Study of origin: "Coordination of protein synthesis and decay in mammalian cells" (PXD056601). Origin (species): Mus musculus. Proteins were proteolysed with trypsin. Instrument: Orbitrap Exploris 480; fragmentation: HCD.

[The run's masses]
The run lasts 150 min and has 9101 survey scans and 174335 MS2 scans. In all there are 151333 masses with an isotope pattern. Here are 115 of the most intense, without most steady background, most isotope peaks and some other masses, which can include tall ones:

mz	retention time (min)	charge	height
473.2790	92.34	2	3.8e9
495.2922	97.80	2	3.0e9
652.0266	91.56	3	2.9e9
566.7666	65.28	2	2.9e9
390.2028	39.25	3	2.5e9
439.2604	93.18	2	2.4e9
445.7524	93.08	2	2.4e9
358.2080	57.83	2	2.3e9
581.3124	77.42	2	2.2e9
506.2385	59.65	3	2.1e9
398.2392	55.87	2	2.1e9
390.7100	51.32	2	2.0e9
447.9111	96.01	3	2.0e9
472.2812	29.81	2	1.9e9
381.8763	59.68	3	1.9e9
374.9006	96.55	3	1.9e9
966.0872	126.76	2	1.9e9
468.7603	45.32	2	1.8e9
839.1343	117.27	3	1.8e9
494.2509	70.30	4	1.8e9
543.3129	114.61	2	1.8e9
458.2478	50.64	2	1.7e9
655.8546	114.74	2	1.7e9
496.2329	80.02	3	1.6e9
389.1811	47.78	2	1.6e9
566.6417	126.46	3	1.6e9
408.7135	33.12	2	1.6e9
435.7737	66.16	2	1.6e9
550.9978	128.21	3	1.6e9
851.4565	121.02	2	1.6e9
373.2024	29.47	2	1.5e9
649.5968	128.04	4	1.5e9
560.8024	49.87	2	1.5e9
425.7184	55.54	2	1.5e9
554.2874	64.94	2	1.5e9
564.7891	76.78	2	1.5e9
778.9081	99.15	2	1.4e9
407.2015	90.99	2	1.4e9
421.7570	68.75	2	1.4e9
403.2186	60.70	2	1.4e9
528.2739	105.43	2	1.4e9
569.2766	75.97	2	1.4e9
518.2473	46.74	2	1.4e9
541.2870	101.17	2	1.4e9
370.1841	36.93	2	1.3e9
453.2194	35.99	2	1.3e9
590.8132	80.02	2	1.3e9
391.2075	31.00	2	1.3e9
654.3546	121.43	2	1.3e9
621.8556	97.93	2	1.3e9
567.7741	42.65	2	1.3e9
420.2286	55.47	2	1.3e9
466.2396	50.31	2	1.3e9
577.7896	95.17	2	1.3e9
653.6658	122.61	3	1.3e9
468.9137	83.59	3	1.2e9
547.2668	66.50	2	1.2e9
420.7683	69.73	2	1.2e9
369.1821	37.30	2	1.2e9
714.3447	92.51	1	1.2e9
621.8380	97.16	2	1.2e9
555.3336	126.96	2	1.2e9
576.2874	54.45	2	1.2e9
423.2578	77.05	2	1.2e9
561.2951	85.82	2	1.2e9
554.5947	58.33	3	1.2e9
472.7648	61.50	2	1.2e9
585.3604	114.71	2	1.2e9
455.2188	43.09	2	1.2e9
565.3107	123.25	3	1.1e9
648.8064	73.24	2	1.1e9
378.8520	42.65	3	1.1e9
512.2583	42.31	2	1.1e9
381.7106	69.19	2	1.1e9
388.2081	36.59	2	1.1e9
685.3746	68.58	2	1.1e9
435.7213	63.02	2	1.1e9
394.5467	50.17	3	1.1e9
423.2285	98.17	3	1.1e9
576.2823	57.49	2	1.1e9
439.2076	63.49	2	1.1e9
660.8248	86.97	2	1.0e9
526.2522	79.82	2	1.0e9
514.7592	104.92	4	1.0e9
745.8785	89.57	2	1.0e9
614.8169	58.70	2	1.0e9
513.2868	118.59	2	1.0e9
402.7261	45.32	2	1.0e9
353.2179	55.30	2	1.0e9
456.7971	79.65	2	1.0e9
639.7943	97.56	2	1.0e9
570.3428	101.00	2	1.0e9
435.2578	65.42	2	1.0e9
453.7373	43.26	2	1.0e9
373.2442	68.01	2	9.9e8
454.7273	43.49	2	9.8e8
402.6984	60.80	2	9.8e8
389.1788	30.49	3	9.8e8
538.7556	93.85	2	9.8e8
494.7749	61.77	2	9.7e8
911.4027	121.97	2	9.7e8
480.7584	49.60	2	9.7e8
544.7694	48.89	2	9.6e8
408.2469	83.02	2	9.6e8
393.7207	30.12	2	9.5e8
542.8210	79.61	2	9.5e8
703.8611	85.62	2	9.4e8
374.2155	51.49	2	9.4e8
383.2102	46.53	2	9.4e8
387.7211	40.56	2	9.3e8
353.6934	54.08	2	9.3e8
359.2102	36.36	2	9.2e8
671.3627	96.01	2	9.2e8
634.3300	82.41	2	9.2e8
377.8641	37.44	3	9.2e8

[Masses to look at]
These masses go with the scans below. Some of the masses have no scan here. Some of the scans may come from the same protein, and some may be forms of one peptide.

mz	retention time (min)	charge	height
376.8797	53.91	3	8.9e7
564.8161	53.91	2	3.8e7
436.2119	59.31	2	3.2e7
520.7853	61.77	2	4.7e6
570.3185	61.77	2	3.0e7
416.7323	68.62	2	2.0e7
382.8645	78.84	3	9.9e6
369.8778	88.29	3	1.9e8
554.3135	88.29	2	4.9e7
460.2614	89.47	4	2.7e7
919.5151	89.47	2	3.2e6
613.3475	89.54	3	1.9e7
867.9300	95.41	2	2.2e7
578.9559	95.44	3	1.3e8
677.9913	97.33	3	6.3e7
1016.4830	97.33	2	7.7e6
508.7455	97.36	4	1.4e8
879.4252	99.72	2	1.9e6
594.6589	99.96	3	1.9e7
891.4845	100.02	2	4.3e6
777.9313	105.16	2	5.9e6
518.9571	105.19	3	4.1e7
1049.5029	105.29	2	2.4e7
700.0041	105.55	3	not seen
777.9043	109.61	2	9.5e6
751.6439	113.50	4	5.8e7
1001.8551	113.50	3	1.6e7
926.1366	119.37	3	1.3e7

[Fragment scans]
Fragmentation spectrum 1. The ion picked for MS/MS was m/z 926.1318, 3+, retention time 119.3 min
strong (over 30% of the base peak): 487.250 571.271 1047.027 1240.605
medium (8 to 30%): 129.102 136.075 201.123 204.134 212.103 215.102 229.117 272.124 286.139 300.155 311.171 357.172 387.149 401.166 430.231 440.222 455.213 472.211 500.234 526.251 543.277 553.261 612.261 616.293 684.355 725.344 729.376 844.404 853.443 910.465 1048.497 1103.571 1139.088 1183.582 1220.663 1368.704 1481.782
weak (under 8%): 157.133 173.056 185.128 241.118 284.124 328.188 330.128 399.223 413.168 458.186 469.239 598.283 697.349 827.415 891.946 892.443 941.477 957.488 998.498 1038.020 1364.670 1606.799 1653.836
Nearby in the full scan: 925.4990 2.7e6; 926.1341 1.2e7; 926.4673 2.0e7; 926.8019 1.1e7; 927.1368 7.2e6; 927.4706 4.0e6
Best candidate: GDVDLALPNVEGDLKGPEIDIEGPEGK (0.99)
From: AHNAK nucleoprotein (Ahnak, E9Q616)
Peak labels:
129.102 → y1-18
157.133 → int LA-28
173.056 → b2
185.128 → int LA
201.123 → int DL-28
204.134 → y2
212.103 → int PN
215.102 → int DV
229.117 → int DL
272.124 → b3
284.124 → int GPE
286.139 → int VEG
300.155 → int DLA
311.171 → int PNV
328.188 → int VDL
330.128 → int DVD
387.149 → b4
399.223 → int VDLA
401.166 → int VEGD
413.168 → int EGPE
430.231 → y4
455.213 → int PEID
469.239 → y5-18
487.250 → y5
500.234 → b5
543.277 → a6
553.261 → b6-18
571.271 → b6
598.283 → y6-18
612.261 → int PNVEGD
616.293 → y6
684.355 → b7
729.376 → y7
827.415 → y16^2
844.404 → y8
891.946 → y17^2
892.443 → y17^2 13C
910.465 → b18^2
941.477 → y18^2
957.488 → y9
998.498 → y19^2
1038.020 → y20-18^2
1047.027 → y20^2
1103.571 → y21^2
1139.088 → y22^2
1183.582 → y11
1240.605 → y12
1368.704 → y13
1481.782 → y14
1653.836 → y16

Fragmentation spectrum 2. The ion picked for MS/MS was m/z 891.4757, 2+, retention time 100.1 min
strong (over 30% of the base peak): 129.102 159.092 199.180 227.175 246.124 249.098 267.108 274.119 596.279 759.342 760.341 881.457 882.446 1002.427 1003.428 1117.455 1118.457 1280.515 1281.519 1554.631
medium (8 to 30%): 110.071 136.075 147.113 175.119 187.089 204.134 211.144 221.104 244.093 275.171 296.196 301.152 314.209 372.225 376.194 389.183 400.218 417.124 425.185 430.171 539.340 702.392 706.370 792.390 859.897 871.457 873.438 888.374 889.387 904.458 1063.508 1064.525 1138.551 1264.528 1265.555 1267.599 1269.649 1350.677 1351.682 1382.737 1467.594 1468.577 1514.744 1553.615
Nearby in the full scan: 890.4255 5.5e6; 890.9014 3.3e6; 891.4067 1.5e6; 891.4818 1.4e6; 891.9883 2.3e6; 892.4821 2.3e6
Best candidate: VKGDVDLALPNVEGDLK (0.60)
From: AHNAK nucleoprotein (Ahnak, E9Q616), if the peptide is right
Peak labels:
129.102 → y1-18
147.113 → y1
211.144 → b2-17
372.225 → a4
400.218 → b4
871.457 → y8
1382.737 → y13
Probably mixed in: LISWYDNEYGYSNR (2+), giving y1 175.119, b2 227.175, b3 314.209, y3 376.194, y5 596.279, y6 759.342, y8 1002.427, y9 1117.455, y10 1280.515

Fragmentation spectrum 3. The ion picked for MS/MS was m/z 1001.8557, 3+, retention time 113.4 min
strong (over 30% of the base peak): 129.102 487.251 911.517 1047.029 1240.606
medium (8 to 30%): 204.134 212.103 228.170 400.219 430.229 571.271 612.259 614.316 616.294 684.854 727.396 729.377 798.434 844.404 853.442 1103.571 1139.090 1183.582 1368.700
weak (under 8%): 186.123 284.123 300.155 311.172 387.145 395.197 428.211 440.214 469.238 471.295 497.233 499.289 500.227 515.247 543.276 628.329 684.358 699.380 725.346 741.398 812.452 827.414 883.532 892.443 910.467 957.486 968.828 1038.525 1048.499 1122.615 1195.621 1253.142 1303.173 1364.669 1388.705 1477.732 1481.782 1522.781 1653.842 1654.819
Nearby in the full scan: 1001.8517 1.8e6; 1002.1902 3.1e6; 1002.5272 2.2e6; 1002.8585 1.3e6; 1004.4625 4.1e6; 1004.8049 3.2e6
Relative to scan 1, this peptide measures about 227.17 Da heavier. Recurring here: that scan's y12, y13, y14, y16, y16^2, y20^2, y21^2 and y22^2. Moved by the same mass: scan 1's b2 to 400.219 (b4 here), b3 to 499.289 (b5 here), b4 to 614.316 (b6 here), b5 to 727.396 (b7 here), b6 to 798.434 (b8 here).
Best candidate: VKGDVDLALPNVEGDLKGPEIDIEGPEGK (0.99)
From: AHNAK nucleoprotein (Ahnak, E9Q616)
Peak labels:
129.102 → y1-18
186.123 → y2-18
204.134 → y2
212.103 → int PN
228.170 → b2
284.123 → int GPE
300.155 → int DLA
311.172 → int PNV
400.219 → b4
430.229 → y4
440.214 → int PNVE
469.238 → y5-18
471.295 → a5
487.251 → y5
497.233 → int PNVEG
499.289 → b5
612.259 → int PNVEGD
614.316 → b6
616.294 → y6
684.854 → y13^2
727.396 → b7
729.377 → y7
741.398 → y14^2
798.434 → b8
827.414 → y16^2
844.404 → y8
911.517 → b9
957.486 → y9
968.828 → y28^3
1047.029 → y20^2
1103.571 → y21^2
1122.615 → b11
1139.090 → y22^2
1183.582 → y11
1195.621 → y23^2
1240.606 → y12
1253.142 → y24^2
1368.700 → y13
1388.705 → y27^2
1481.782 → y14
1522.781 → b15
1653.842 → y16

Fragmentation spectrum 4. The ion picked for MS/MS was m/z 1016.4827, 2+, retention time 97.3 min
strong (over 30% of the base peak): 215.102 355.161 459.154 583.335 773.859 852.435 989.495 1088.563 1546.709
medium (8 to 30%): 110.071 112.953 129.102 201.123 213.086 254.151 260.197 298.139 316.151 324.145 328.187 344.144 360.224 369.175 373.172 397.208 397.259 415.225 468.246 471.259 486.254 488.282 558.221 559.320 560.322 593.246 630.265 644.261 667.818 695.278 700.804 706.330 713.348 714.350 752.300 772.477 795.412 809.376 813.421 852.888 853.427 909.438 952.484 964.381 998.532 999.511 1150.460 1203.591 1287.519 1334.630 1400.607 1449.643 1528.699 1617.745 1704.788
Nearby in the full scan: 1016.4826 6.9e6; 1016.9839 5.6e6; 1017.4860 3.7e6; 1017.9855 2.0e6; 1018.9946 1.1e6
Best candidate: VDISAPDMDVHGPDWHLK (0.99)
From: AHNAK nucleoprotein (Ahnak, E9Q616)
Peak labels:
110.071 → H immonium
129.102 → y1-18
201.123 → int IS
213.086 → int PD
215.102 → b2
260.197 → y2
298.139 → int DIS-18
316.151 → int DIS
324.145 → int WH
328.187 → b3
397.208 → b4-18
397.259 → y3
459.154 → int PDMD
468.246 → b5-18
486.254 → b5
558.221 → int PDMDV
583.335 → y4
695.278 → int PDMDVH
773.859 → y13^2
795.412 → y6
809.376 → y14^2
852.435 → y7
852.888 → y15^2
909.438 → y16^2
989.495 → y8
1088.563 → y9
1203.591 → y10
1449.643 → b14
1528.699 → y13-18
1546.709 → y13
1617.745 → y14
1704.788 → y15

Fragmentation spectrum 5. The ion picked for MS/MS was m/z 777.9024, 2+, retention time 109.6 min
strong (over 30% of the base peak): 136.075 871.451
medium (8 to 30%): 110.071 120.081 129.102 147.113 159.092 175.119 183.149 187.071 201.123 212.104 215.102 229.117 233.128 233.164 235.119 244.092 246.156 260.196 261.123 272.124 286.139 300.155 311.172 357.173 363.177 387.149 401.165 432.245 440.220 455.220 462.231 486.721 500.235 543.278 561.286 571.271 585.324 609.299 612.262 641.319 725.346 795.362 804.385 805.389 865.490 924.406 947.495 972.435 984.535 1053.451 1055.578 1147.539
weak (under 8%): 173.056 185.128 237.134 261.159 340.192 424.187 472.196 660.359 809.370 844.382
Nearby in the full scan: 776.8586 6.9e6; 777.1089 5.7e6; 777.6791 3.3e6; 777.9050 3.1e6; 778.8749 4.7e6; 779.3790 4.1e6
Compared with scan 1, the neutral mass is about 1221.58 Da lighter. Shared peaks include scan 1's b2, b3, b4, b5 and b6. Moved by the same mass: that scan's y14 to 260.196 (y2 here), y16 to 432.245 (y4 here).
Best candidate: GDVDLALPNVEGDLK (0.99)
From: AHNAK nucleoprotein (Ahnak, E9Q616)
Peak labels:
129.102 → y1-18
147.113 → y1
173.056 → b2
260.196 → y2
272.124 → b3
286.139 → int VEG
300.155 → int DLA
311.172 → int PNV
387.149 → b4
401.165 → int VEGD
432.245 → y4
500.235 → b5
543.278 → y5-18
561.286 → y5
571.271 → b6
612.262 → int PNVEGD
660.359 → y6
871.451 → y8
984.535 → y9
1055.578 → y10
Probably mixed in: AFVHWYVGEGMEEGEFSEAR (3+), giving y1 175.119, y2 246.156, y4 462.231, y5 609.299, b5 641.319, y7 795.362, b6 804.385, y8 924.406, y9 1053.451

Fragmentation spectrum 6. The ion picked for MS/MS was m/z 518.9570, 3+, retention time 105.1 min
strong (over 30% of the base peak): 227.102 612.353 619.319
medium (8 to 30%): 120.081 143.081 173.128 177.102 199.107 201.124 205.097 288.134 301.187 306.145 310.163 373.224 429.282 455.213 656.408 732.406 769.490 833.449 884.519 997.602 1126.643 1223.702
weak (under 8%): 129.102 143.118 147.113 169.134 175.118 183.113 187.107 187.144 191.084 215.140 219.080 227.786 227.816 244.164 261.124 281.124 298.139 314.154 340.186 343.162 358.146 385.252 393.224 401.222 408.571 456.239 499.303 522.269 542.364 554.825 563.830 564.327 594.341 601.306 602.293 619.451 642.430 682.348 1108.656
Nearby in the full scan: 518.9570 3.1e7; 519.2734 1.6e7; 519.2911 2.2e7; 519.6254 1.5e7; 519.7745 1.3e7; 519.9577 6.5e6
Best candidate: ISMPEIDLNLKGPK (0.99)
From: AHNAK nucleoprotein (Ahnak, E9Q616)
Peak labels:
129.102 → y1-18
147.113 → y1
173.128 → a2
183.113 → b2-18
191.084 → int SM-28
199.107 → int PE-28
201.124 → b2
219.080 → int SM
227.102 → int PE
244.164 → y2
301.187 → y3
314.154 → b3-18
340.186 → int PEI
343.162 → int DLN
358.146 → int MPE
385.252 → y7^2
408.571 → y11^3
429.282 → y4
455.213 → int PEID
499.303 → y9^2
542.364 → y5
554.825 → y10-18^2
563.830 → y10^2
564.327 → y10^2 13C
612.353 → y11^2
619.319 → b11-17^2
656.408 → y6
769.490 → y7
884.519 → y8
997.602 → y9
1126.643 → y10
1223.702 → y11

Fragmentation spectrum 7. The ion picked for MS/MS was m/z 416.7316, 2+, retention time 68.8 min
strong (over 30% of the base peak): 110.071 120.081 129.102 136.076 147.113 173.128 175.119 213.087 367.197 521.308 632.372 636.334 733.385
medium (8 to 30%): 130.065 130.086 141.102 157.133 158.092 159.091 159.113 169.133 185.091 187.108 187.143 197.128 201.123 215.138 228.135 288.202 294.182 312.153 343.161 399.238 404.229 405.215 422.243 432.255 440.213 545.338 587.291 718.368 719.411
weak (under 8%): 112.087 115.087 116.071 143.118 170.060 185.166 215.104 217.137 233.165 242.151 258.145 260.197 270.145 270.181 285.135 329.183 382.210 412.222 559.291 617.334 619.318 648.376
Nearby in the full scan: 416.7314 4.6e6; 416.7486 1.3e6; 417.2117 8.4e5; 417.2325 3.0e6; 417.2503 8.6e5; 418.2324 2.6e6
Best candidate: VPDVQFK (0.99)
From: AHNAK nucleoprotein (Ahnak, E9Q616)
Peak labels:
120.081 → F immonium
129.102 → y1-18
130.086 → y1-17
147.113 → y1
169.133 → a2
197.128 → b2
294.182 → y2
312.153 → b3
343.161 → int DVQ
367.197 → y6^2
404.229 → y3-18
405.215 → y3-17
422.243 → y3
440.213 → int PDVQ
521.308 → y4
636.334 → y5
733.385 → y6

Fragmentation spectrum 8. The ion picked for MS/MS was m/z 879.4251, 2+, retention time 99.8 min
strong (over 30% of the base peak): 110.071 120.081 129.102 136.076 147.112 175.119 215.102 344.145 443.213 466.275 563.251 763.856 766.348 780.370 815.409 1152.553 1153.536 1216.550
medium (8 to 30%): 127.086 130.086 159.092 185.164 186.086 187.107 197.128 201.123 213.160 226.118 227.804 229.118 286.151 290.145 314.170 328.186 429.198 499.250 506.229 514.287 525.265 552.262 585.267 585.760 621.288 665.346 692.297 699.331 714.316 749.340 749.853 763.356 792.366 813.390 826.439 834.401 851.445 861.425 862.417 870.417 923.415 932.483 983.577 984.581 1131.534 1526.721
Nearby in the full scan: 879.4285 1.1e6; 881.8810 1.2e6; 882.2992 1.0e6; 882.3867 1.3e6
Best candidate: VDIDVPDVNVEGPDM[+15.9949]K (0.90)
From: AHNAK nucleoprotein (Ahnak, E9Q616)
Peak labels:
129.102 → y1-18
130.086 → y1-17
147.112 → y1
187.107 → a2
215.102 → b2
328.186 → b3
344.145 → int DID
443.213 → b4
499.250 → y5-64
506.229 → y4
525.265 → int PDVNV
563.251 → y5
692.297 → y6
763.356 → y14-18^2
763.856 → y14-17^2
870.417 → parent-18^2
1152.553 → y11-64
1216.550 → y11

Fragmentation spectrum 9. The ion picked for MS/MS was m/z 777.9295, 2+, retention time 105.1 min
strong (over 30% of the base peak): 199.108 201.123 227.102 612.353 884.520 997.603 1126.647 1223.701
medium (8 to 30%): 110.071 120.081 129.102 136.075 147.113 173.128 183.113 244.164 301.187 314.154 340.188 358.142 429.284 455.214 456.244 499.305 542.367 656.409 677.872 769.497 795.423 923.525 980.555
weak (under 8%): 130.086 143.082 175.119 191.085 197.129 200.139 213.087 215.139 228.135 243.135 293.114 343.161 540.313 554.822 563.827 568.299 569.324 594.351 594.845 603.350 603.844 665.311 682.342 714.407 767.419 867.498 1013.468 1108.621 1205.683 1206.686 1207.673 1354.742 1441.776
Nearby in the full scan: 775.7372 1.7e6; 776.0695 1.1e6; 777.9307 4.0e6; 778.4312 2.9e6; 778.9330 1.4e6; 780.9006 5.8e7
The same neutral mass as scan 6, in a different charge state and at about the same time. Shared peaks include that scan's y7, y8, y9, y9^2, y10, y10^2, y11 and y11^2.
Best candidate: ISMPEIDLNLKGPK (0.99)
From: AHNAK nucleoprotein (Ahnak, E9Q616)
Peak labels:
129.102 → y1-18
130.086 → y1-17
147.113 → y1
173.128 → a2
183.113 → b2-18
199.108 → int PE-28
200.139 → int LN-28
201.123 → b2
215.139 → int EI-28
227.102 → int PE
228.135 → int LN
243.135 → int EI
244.164 → y2
301.187 → y3
314.154 → b3-18
340.188 → int PEI
343.161 → int DLN
358.142 → int MPE
429.284 → y4
455.214 → int PEID
456.244 → int IDLN
499.305 → y9^2
542.367 → y5
554.822 → y10-18^2
563.827 → y10^2
568.299 → int PEIDL
603.350 → y11-18^2
603.844 → y11-17^2
612.353 → y11^2
656.409 → y6
677.872 → y12^2
682.342 → int PEIDLN
769.497 → y7
867.498 → y8-17
884.520 → y8
997.603 → y9
1126.647 → y10
1205.683 → y11-18
1223.701 → y11
1354.742 → y12
1441.776 → y13

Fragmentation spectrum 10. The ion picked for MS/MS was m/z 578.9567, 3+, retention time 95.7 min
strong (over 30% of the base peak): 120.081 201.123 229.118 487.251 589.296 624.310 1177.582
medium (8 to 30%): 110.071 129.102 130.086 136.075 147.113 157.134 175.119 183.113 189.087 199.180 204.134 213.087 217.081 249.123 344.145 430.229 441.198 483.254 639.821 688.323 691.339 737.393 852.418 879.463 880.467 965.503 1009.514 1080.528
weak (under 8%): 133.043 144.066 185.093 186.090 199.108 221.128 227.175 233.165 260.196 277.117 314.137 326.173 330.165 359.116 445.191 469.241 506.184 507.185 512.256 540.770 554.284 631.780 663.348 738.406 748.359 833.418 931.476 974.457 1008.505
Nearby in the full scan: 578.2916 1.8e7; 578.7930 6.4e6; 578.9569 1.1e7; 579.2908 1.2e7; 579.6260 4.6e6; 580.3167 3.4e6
Best candidate: LDIDTPDIDIHGPEGK (0.99)
From: AHNAK nucleoprotein (Ahnak, E9Q616)
Peak labels:
110.071 → H immonium
129.102 → y1-18
130.086 → y1-17
147.113 → y1
185.093 → int PD-28
189.087 → int DT-28
199.108 → int TP
201.123 → a2
204.134 → y2
213.087 → int PD
217.081 → int DT
229.118 → b2
314.137 → int DTP
326.173 → int PDI
330.165 → int IDT
344.145 → int DID
430.229 → y4
441.198 → int PDID
445.191 → int DIDT
469.241 → y5-18
483.254 → y9^2
487.251 → y5
540.770 → y10^2
554.284 → int PDIDI
589.296 → y11^2
624.310 → y6
639.821 → y12^2
688.323 → y13-18^2
691.339 → int PDIDIH
737.393 → y7
852.418 → y8
965.503 → y9
1080.528 → y10
1177.582 → y11

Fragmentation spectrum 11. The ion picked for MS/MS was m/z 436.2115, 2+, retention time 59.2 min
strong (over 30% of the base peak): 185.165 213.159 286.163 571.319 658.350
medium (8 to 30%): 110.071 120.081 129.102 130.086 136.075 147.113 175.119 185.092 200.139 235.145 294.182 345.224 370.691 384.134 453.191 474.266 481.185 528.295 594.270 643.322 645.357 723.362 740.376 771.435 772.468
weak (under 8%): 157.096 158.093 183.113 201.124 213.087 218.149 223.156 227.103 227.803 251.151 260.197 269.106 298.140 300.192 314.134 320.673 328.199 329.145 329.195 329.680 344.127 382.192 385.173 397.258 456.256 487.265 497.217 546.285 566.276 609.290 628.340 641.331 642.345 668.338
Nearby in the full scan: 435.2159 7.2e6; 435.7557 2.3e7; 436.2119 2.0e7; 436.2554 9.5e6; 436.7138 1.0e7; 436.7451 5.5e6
Best candidate: MPDMHIK (0.99)
From: AHNAK nucleoprotein (Ahnak, E9Q616)
Peak labels:
110.071 → H immonium
129.102 → y1-18
130.086 → y1-17
147.113 → y1
260.197 → y2
344.127 → b3
370.691 → y6^2
397.258 → y3
528.295 → y4
643.322 → y5
740.376 → y6
Probably mixed in: VLSPEAVR (2+), giving y1 175.119, b2 213.159, b3 300.192, y3 345.224, y4 474.266, y5 571.319, y6 658.350, y7 771.435

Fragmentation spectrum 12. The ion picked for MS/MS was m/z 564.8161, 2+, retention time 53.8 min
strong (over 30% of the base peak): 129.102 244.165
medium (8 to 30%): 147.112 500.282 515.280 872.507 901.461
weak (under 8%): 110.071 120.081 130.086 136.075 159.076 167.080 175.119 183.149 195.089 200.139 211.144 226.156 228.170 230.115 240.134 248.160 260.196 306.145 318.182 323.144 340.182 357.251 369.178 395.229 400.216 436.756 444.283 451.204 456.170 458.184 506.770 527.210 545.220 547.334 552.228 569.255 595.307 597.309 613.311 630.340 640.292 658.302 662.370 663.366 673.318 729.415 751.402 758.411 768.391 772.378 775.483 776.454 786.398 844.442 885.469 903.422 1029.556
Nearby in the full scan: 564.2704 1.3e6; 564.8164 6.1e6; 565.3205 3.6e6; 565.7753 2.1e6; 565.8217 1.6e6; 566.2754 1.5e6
Best candidate: VKGDVDASLPK (0.99)
From: AHNAK nucleoprotein (Ahnak, E9Q616)
Peak labels:
129.102 → y1-18
130.086 → y1-17
147.112 → y1
211.144 → b2-17
226.156 → y2-18
228.170 → b2
244.165 → y2
357.251 → y3
400.216 → b4
444.283 → y4
506.770 → y10-17^2
515.280 → y10^2
613.311 → y6-17
630.340 → y6
729.415 → y7
772.378 → b8
844.442 → y8
885.469 → b9
901.461 → y9
1029.556 → y10

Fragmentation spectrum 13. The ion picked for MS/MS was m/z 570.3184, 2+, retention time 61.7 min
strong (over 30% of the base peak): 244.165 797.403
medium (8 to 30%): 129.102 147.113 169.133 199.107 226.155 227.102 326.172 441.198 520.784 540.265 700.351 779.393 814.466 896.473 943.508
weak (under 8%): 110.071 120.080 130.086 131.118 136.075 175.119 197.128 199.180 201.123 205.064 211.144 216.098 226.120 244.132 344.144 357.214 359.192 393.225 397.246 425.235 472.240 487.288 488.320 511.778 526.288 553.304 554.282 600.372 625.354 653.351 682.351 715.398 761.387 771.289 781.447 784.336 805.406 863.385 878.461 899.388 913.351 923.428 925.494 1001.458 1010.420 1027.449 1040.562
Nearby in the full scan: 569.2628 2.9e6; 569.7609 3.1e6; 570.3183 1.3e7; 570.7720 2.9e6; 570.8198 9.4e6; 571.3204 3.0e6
Best candidate: VPEVDIKDPK (0.99)
From: AHNAK nucleoprotein (Ahnak, E9Q616)
Peak labels:
129.102 → y1-18
130.086 → y1-17
147.113 → y1
169.133 → a2
197.128 → b2
199.107 → int PE-28
226.155 → y2-18
227.102 → int PE
244.165 → y2
326.172 → b3
344.144 → int EVD
357.214 → int DIK
359.192 → y3
397.246 → a4
425.235 → b4
441.198 → int PEVD
472.240 → int DIKD
487.288 → y4
511.778 → y9-18^2
520.784 → y9^2
540.265 → b5
554.282 → int PEVDI
600.372 → y5
625.354 → a6
653.351 → b6
715.398 → y6
781.447 → b7
814.466 → y7
878.461 → b8-18
896.473 → b8
925.494 → y8-18
943.508 → y8
1040.562 → y9

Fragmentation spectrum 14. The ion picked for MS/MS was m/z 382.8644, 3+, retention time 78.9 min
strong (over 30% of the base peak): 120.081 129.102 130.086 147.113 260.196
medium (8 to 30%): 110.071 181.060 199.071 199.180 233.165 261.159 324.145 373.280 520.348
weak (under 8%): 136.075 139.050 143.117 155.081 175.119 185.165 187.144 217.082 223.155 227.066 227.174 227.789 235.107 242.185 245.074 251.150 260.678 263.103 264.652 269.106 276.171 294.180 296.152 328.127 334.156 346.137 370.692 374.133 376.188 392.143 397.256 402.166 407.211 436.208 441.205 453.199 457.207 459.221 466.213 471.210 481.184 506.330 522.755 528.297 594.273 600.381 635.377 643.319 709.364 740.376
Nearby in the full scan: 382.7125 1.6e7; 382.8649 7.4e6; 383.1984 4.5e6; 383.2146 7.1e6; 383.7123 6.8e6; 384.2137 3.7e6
Relative to scan 11, the neutral mass is about 275.16 Da heavier. Recurring here: that scan's y1, y2, y3, y4, y5, y6 and y6^2.
Best candidate: FKMPDMHIK (0.99)
From: AHNAK nucleoprotein (Ahnak, E9Q616)
Peak labels:
110.071 → H immonium
120.081 → F immonium
129.102 → y1-18
130.086 → y1-17
147.113 → y1
223.155 → int HI-28
242.185 → y2-18
251.150 → int HI
260.196 → y2
264.652 → y4^2
269.106 → int MH
276.171 → b2
370.692 → y6^2
397.256 → y3
407.211 → b3
436.208 → y7^2
481.184 → int PDMH
528.297 → y4
594.273 → int PDMHI
643.319 → y5
740.376 → y6

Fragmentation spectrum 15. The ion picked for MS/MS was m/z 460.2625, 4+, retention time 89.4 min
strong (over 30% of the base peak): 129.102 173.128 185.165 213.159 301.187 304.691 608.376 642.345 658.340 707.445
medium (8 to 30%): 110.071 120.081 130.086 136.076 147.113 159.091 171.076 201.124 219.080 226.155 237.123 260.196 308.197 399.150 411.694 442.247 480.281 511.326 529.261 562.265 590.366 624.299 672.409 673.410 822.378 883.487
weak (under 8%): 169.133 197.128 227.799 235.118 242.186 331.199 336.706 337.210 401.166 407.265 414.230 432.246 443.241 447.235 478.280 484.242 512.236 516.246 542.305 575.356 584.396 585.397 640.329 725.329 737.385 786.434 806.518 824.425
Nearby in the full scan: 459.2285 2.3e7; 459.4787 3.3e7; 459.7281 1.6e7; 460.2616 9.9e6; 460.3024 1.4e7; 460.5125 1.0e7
Best candidate: IKGDLDISIPKPEGDLK (0.98)
From: AHNAK nucleoprotein (Ahnak, E9Q616)
Peak labels:
129.102 → y1-18
130.086 → y1-17
147.113 → y1
242.186 → b2
260.196 → y2
399.150 → int PEGD
401.166 → int GDLD
414.230 → b4
432.246 → y4
442.247 → y8^2
478.280 → b9^2
512.236 → int PEGDL
542.305 → y10^2
624.299 → int PKPEGD
640.329 → y6-18
642.345 → b6
658.340 → y6
786.434 → y7
883.487 → y8
Probably mixed in: IVVPPLPGK (2+), giving b2 213.159, y3 301.187, y5 511.326, y6 608.376, y7 707.445, y8 806.518

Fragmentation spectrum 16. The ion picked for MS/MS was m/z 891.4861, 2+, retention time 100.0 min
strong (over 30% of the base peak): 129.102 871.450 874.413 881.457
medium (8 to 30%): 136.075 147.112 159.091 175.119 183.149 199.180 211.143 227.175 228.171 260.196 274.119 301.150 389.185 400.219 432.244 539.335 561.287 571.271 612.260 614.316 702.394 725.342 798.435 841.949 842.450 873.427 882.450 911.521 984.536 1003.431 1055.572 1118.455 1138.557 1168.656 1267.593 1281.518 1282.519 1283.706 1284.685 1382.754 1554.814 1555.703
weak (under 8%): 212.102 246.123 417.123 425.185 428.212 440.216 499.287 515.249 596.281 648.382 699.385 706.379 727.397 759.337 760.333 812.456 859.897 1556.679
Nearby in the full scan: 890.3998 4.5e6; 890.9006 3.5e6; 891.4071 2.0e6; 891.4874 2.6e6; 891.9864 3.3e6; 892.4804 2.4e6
Against scan 5, this peptide measures about 227.17 Da heavier. The peaks in common include scan 5's y1, y2, y4, y5, y8, y9 and y10. Shifted by that mass: that scan's b2 to 400.219 (b4 here), b3 to 499.287 (b5 here), b4 to 614.316 (b6 here), b5 to 727.397 (b7 here), b6 to 798.435 (b8 here).
Best candidate: VKGDVDLALPNVEGDLK (0.99)
From: AHNAK nucleoprotein (Ahnak, E9Q616)
Peak labels:
129.102 → y1-18
147.112 → y1
211.143 → b2-17
228.171 → b2
260.196 → y2
301.150 → int KGD
400.219 → b4
432.244 → y4
440.216 → int PNVE
499.287 → b5
561.287 → y5
612.260 → int PNVEGD
614.316 → b6
727.397 → b7
798.435 → b8
841.949 → y16^2
842.450 → y16^2 13C
871.450 → y8
911.521 → b9
984.536 → y9
1055.572 → y10
1168.656 → y11
1382.754 → y13

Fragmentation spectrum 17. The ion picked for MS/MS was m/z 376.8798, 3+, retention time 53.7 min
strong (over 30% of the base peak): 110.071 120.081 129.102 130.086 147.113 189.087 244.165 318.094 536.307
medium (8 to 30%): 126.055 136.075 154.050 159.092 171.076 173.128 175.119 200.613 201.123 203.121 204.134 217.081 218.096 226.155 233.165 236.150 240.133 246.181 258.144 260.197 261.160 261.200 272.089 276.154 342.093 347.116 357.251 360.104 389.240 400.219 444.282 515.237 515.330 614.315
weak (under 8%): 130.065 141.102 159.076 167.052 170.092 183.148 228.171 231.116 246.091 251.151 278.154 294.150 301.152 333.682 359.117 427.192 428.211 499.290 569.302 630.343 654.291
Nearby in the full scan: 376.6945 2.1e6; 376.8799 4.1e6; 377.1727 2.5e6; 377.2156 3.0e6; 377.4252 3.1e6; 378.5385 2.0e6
Same neutral mass as scan 12, at another charge and at about the same time. Recurring here: that scan's b2, b4, y1, y2, y3, y4 and y6.
Best candidate: VKGDVDASLPK (0.99)
From: AHNAK nucleoprotein (Ahnak, E9Q616)
Peak labels:
129.102 → y1-18
130.086 → y1-17
147.113 → y1
200.613 → b4^2
226.155 → y2-18
228.171 → b2
244.165 → y2
301.152 → int KGD
357.251 → y3
400.219 → b4
444.282 → y4
499.290 → b5
614.315 → b6
630.343 → y6

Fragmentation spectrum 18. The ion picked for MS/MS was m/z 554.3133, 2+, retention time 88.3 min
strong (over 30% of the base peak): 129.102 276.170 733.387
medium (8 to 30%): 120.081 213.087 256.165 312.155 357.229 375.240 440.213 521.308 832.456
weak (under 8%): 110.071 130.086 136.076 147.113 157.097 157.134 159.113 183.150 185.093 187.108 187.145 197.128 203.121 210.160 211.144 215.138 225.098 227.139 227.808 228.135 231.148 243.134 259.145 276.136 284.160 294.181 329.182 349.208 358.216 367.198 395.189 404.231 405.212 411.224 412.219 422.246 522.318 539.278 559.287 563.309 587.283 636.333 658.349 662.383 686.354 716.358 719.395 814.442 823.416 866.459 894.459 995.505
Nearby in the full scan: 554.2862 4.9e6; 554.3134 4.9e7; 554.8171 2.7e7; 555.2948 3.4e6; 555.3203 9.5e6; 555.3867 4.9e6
Against scan 7, this peptide measures about 275.16 Da heavier. The peaks in common include scan 7's y1, y2, y4, y5, y6 and y6^2.
Best candidate: FKVPDVQFK (0.99)
From: AHNAK nucleoprotein (Ahnak, E9Q616)
Peak labels:
120.081 → F immonium
129.102 → y1-18
130.086 → y1-17
147.113 → y1
185.093 → int PD-28
197.128 → int VP
213.087 → int PD
228.135 → b4-17^2
259.145 → b2-17
276.136 → int QF
276.170 → b2
294.181 → y2
312.155 → int VPD
357.229 → b3-18
358.216 → b3-17
367.198 → y6^2
375.240 → b3
404.231 → y3-18
405.212 → y3-17
411.224 → int VPDV
440.213 → int PDVQ
521.308 → y4
587.283 → int PDVQF
636.333 → y5
716.358 → y6-17
733.387 → y6
814.442 → b7
832.456 → y7

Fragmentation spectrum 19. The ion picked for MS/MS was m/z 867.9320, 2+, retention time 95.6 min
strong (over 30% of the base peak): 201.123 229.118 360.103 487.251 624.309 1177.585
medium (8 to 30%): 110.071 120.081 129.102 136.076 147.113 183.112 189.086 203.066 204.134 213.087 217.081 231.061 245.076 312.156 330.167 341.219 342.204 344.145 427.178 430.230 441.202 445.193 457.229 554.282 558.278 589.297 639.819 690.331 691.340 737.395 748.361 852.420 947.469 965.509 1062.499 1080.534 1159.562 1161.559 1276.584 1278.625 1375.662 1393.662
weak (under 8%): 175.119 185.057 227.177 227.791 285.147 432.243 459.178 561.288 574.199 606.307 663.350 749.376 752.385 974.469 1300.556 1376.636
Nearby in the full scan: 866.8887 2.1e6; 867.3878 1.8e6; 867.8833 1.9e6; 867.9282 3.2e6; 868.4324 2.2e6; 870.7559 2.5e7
The same neutral mass as scan 10, in a different charge state and at about the same time. The peaks in common include that scan's y6, y7, y8, y9, y10, y11, y11^2 and y12^2.
Best candidate: LDIDTPDIDIHGPEGK (0.99)
From: AHNAK nucleoprotein (Ahnak, E9Q616)
Peak labels:
110.071 → H immonium
129.102 → y1-18
147.113 → y1
189.086 → int DT-28
201.123 → a2
204.134 → y2
213.087 → int PD
217.081 → int DT
229.118 → b2
312.156 → int IDT-18
330.167 → int IDT
342.204 → b3
344.145 → int DID
430.230 → y4
441.202 → int PDID
445.193 → int DIDT
457.229 → b4
487.251 → y5
554.282 → int PDIDI
558.278 → b5
589.297 → y11^2
624.309 → y6
639.819 → y12^2
691.340 → int PDIDIH
737.395 → y7
852.420 → y8
965.509 → y9
1080.534 → y10
1159.562 → y11-18
1177.585 → y11
1278.625 → y12
1375.662 → y13-18
1376.636 → y13-17
1393.662 → y13

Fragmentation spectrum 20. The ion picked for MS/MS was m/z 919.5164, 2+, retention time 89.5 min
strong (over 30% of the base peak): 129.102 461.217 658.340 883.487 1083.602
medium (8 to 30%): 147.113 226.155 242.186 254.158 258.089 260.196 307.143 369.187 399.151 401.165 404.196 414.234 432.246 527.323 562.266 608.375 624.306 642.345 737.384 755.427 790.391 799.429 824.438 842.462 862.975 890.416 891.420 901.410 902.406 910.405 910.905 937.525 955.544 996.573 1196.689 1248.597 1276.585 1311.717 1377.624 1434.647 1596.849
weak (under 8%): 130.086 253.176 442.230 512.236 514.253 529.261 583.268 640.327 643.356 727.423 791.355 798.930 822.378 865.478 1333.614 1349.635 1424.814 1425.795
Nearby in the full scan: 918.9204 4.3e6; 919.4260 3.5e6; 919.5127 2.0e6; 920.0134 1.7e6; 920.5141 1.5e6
The same neutral mass as scan 15, at another charge and at about the same time. Recurring here: scan 15's b2, b4, b6, y1, y2, y4, y6 and y8.
Best candidate: IKGDLDISIPKPEGDLK (0.99)
From: AHNAK nucleoprotein (Ahnak, E9Q616)
Peak labels:
129.102 → y1-18
130.086 → y1-17
147.113 → y1
226.155 → int PK
242.186 → b2
260.196 → y2
399.151 → int PEGD
401.165 → int GDLD
414.234 → b4
432.246 → y4
512.236 → int PEGDL
527.323 → b5
640.327 → y6-18
642.345 → b6
658.340 → y6
755.427 → b7
798.930 → y15^2
799.429 → y15^2 13C
842.462 → b8
862.975 → y16^2
865.478 → y8-18
883.487 → y8
955.544 → b9
996.573 → y9
1083.602 → y10
1196.689 → y11
1311.717 → y12
1596.849 → y15

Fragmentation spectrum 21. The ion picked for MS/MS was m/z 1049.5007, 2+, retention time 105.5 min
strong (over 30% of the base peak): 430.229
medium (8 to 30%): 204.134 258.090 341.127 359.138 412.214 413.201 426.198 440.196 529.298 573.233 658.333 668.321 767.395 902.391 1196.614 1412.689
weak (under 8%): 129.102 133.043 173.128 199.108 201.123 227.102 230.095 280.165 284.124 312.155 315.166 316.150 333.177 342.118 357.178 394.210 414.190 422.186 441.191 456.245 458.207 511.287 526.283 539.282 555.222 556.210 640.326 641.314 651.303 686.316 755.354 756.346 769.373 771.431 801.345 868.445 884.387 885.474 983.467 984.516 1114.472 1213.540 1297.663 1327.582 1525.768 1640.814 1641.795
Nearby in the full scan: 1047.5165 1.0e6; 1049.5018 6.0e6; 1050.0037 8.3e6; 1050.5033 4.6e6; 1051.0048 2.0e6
Best candidate: C[+57.0215]PTVDIDTPDVNIEVPEGK (0.99)
From: AHNAK nucleoprotein (Ahnak, E9Q616)
Peak labels:
129.102 → y1-18
133.043 → a1
173.128 → int TV-28
199.108 → int PT
201.123 → int TV
204.134 → y2
227.102 → int PE
230.095 → a2
258.090 → b2
284.124 → int PEG
312.155 → int PDV
315.166 → y3-18
316.150 → y3-17
333.177 → y3
341.127 → b3-18
357.178 → int NIE
359.138 → b3
413.201 → y4-17
426.198 → int PDVN
430.229 → y4
440.196 → b4-18
456.245 → int VNIE
458.207 → b4
511.287 → y5-18
526.283 → int PTVDI
529.298 → y5
539.282 → int PDVNI
555.222 → b5-18
573.233 → b5
640.326 → y6-18
641.314 → y6-17
668.321 → int PDVNIE
686.316 → b6
771.431 → y7
801.345 → b7
868.445 → y8-17
884.387 → b8-18
885.474 → y8
902.391 → b8
1114.472 → b10
1196.614 → y11
1213.540 → b11
1297.663 → y12
1327.582 → b12
1412.689 → y13
1525.768 → y14
1640.814 → y15

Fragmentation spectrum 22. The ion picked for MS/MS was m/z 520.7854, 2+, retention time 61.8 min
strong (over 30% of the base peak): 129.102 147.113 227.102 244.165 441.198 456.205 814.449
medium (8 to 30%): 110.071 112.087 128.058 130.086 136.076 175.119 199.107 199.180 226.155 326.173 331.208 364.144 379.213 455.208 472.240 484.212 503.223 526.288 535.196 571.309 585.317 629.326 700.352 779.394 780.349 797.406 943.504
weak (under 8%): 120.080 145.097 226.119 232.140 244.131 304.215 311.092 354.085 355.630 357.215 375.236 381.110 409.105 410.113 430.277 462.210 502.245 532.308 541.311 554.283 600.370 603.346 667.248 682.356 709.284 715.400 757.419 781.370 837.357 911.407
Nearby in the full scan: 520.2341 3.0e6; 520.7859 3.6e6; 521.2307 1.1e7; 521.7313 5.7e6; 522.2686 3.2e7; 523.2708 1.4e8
Relative to scan 13, this peptide measures about 99.07 Da lighter. The two peak together, so the shorter may have broken off the longer in the ion source. Shared peaks include that scan's y1, y2, y5, y6 and y8. Moved by the same mass: that scan's b3 to 227.102 (b2 here), b4 to 326.173 (b3 here), b5 to 441.198 (b4 here), b6 to 554.283 (b5 here), b8 to 797.406 (b7 here).
Best candidate: PEVDIKDPK (0.99)
From: AHNAK nucleoprotein (Ahnak, E9Q616)
Peak labels:
129.102 → y1-18
130.086 → y1-17
147.113 → y1
199.107 → a2
226.155 → y2-18
227.102 → b2
244.165 → y2
326.173 → b3
357.215 → int DIK
441.198 → b4
472.240 → int DIKD
526.288 → a5
554.283 → b5
600.370 → y5
715.400 → y6
779.394 → b7-18
797.406 → b7
943.504 → y8

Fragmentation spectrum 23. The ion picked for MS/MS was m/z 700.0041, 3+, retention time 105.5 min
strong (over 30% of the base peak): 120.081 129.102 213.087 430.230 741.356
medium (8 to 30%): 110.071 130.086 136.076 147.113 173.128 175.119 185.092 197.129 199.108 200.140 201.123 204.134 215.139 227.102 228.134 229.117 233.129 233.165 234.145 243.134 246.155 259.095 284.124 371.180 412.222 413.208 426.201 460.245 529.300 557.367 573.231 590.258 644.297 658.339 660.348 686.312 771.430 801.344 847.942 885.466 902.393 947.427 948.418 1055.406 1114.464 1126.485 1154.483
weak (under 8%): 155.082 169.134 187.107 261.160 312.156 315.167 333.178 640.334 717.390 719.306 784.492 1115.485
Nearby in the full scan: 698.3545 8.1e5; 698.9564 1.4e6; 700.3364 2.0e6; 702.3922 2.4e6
Same neutral mass as scan 21, in a different charge state and at about the same time. Shared peaks include that scan's b8, b10, y2, y3, y4, y5, y7 and y8.
Best candidate: C[+57.0215]PTVDIDTPDVNIEVPEGK (0.99)
From: AHNAK nucleoprotein (Ahnak, E9Q616)
Peak labels:
129.102 → y1-18
130.086 → y1-17
147.113 → y1
187.107 → y2-17
204.134 → y2
284.124 → int PEG
312.156 → int PDV
315.167 → y3-18
333.178 → y3
412.222 → y4-18
413.208 → y4-17
426.201 → int PDVN
430.230 → y4
529.300 → y5
573.231 → b5
640.334 → y6-18
658.339 → y6
686.312 → b6
771.430 → y7
801.344 → b7
885.466 → y8
902.393 → b8
1114.464 → b10

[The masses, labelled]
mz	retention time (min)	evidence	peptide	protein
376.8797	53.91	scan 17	VKGDVDASLPK	Ahnak
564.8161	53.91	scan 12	VKGDVDASLPK	Ahnak
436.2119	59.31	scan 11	MPDMHIK	Ahnak
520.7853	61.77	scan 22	PEVDIKDPK	Ahnak
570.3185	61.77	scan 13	VPEVDIKDPK	Ahnak
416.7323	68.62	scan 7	VPDVQFK	Ahnak
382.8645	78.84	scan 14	FKMPDMHIK	Ahnak
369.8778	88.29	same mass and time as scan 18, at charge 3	FKVPDVQFK	Ahnak
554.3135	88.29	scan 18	FKVPDVQFK	Ahnak
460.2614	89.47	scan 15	IKGDLDISIPKPEGDLK	Ahnak
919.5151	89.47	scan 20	IKGDLDISIPKPEGDLK	Ahnak
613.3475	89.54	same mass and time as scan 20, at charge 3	IKGDLDISIPKPEGDLK	Ahnak
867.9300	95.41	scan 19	LDIDTPDIDIHGPEGK	Ahnak
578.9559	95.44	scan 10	LDIDTPDIDIHGPEGK	Ahnak
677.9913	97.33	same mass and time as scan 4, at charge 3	VDISAPDMDVHGPDWHLK	Ahnak
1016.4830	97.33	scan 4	VDISAPDMDVHGPDWHLK	Ahnak
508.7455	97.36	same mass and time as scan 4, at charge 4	VDISAPDMDVHGPDWHLK	Ahnak
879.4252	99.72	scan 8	VDIDVPDVNVEGPDM[+15.9949]K	Ahnak
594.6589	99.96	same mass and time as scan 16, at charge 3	VKGDVDLALPNVEGDLK	Ahnak
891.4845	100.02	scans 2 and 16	VKGDVDLALPNVEGDLK	Ahnak
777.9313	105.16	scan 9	ISMPEIDLNLKGPK	Ahnak
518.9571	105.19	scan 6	ISMPEIDLNLKGPK	Ahnak
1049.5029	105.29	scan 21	C[+57.0215]PTVDIDTPDVNIEVPEGK	Ahnak
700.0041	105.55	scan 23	C[+57.0215]PTVDIDTPDVNIEVPEGK	Ahnak
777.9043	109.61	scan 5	GDVDLALPNVEGDLK	Ahnak
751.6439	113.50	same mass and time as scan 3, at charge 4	VKGDVDLALPNVEGDLKGPEIDIEGPEGK	Ahnak
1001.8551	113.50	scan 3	VKGDVDLALPNVEGDLKGPEIDIEGPEGK	Ahnak
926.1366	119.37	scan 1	GDVDLALPNVEGDLKGPEIDIEGPEGK	Ahnak

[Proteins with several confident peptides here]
- Scans 1, 3, 4, 5, 6, 7, 8, 9, 10, 11, 12, 13, 14, 15, 16, 17, 18, 19, 20, 21, 22 and 23: 17 peptides of AHNAK nucleoprotein (Ahnak, E9Q616). These scans cover residues 3558-3567, 4035-4048, 4076-4093, 4177-4187, 4201-4219, 4225-4233, 4251-4279, 4285-4293, 4311-4327, 4338-4353 and 4594-4609 of its 5656 residues. Scan 2 may belong here too.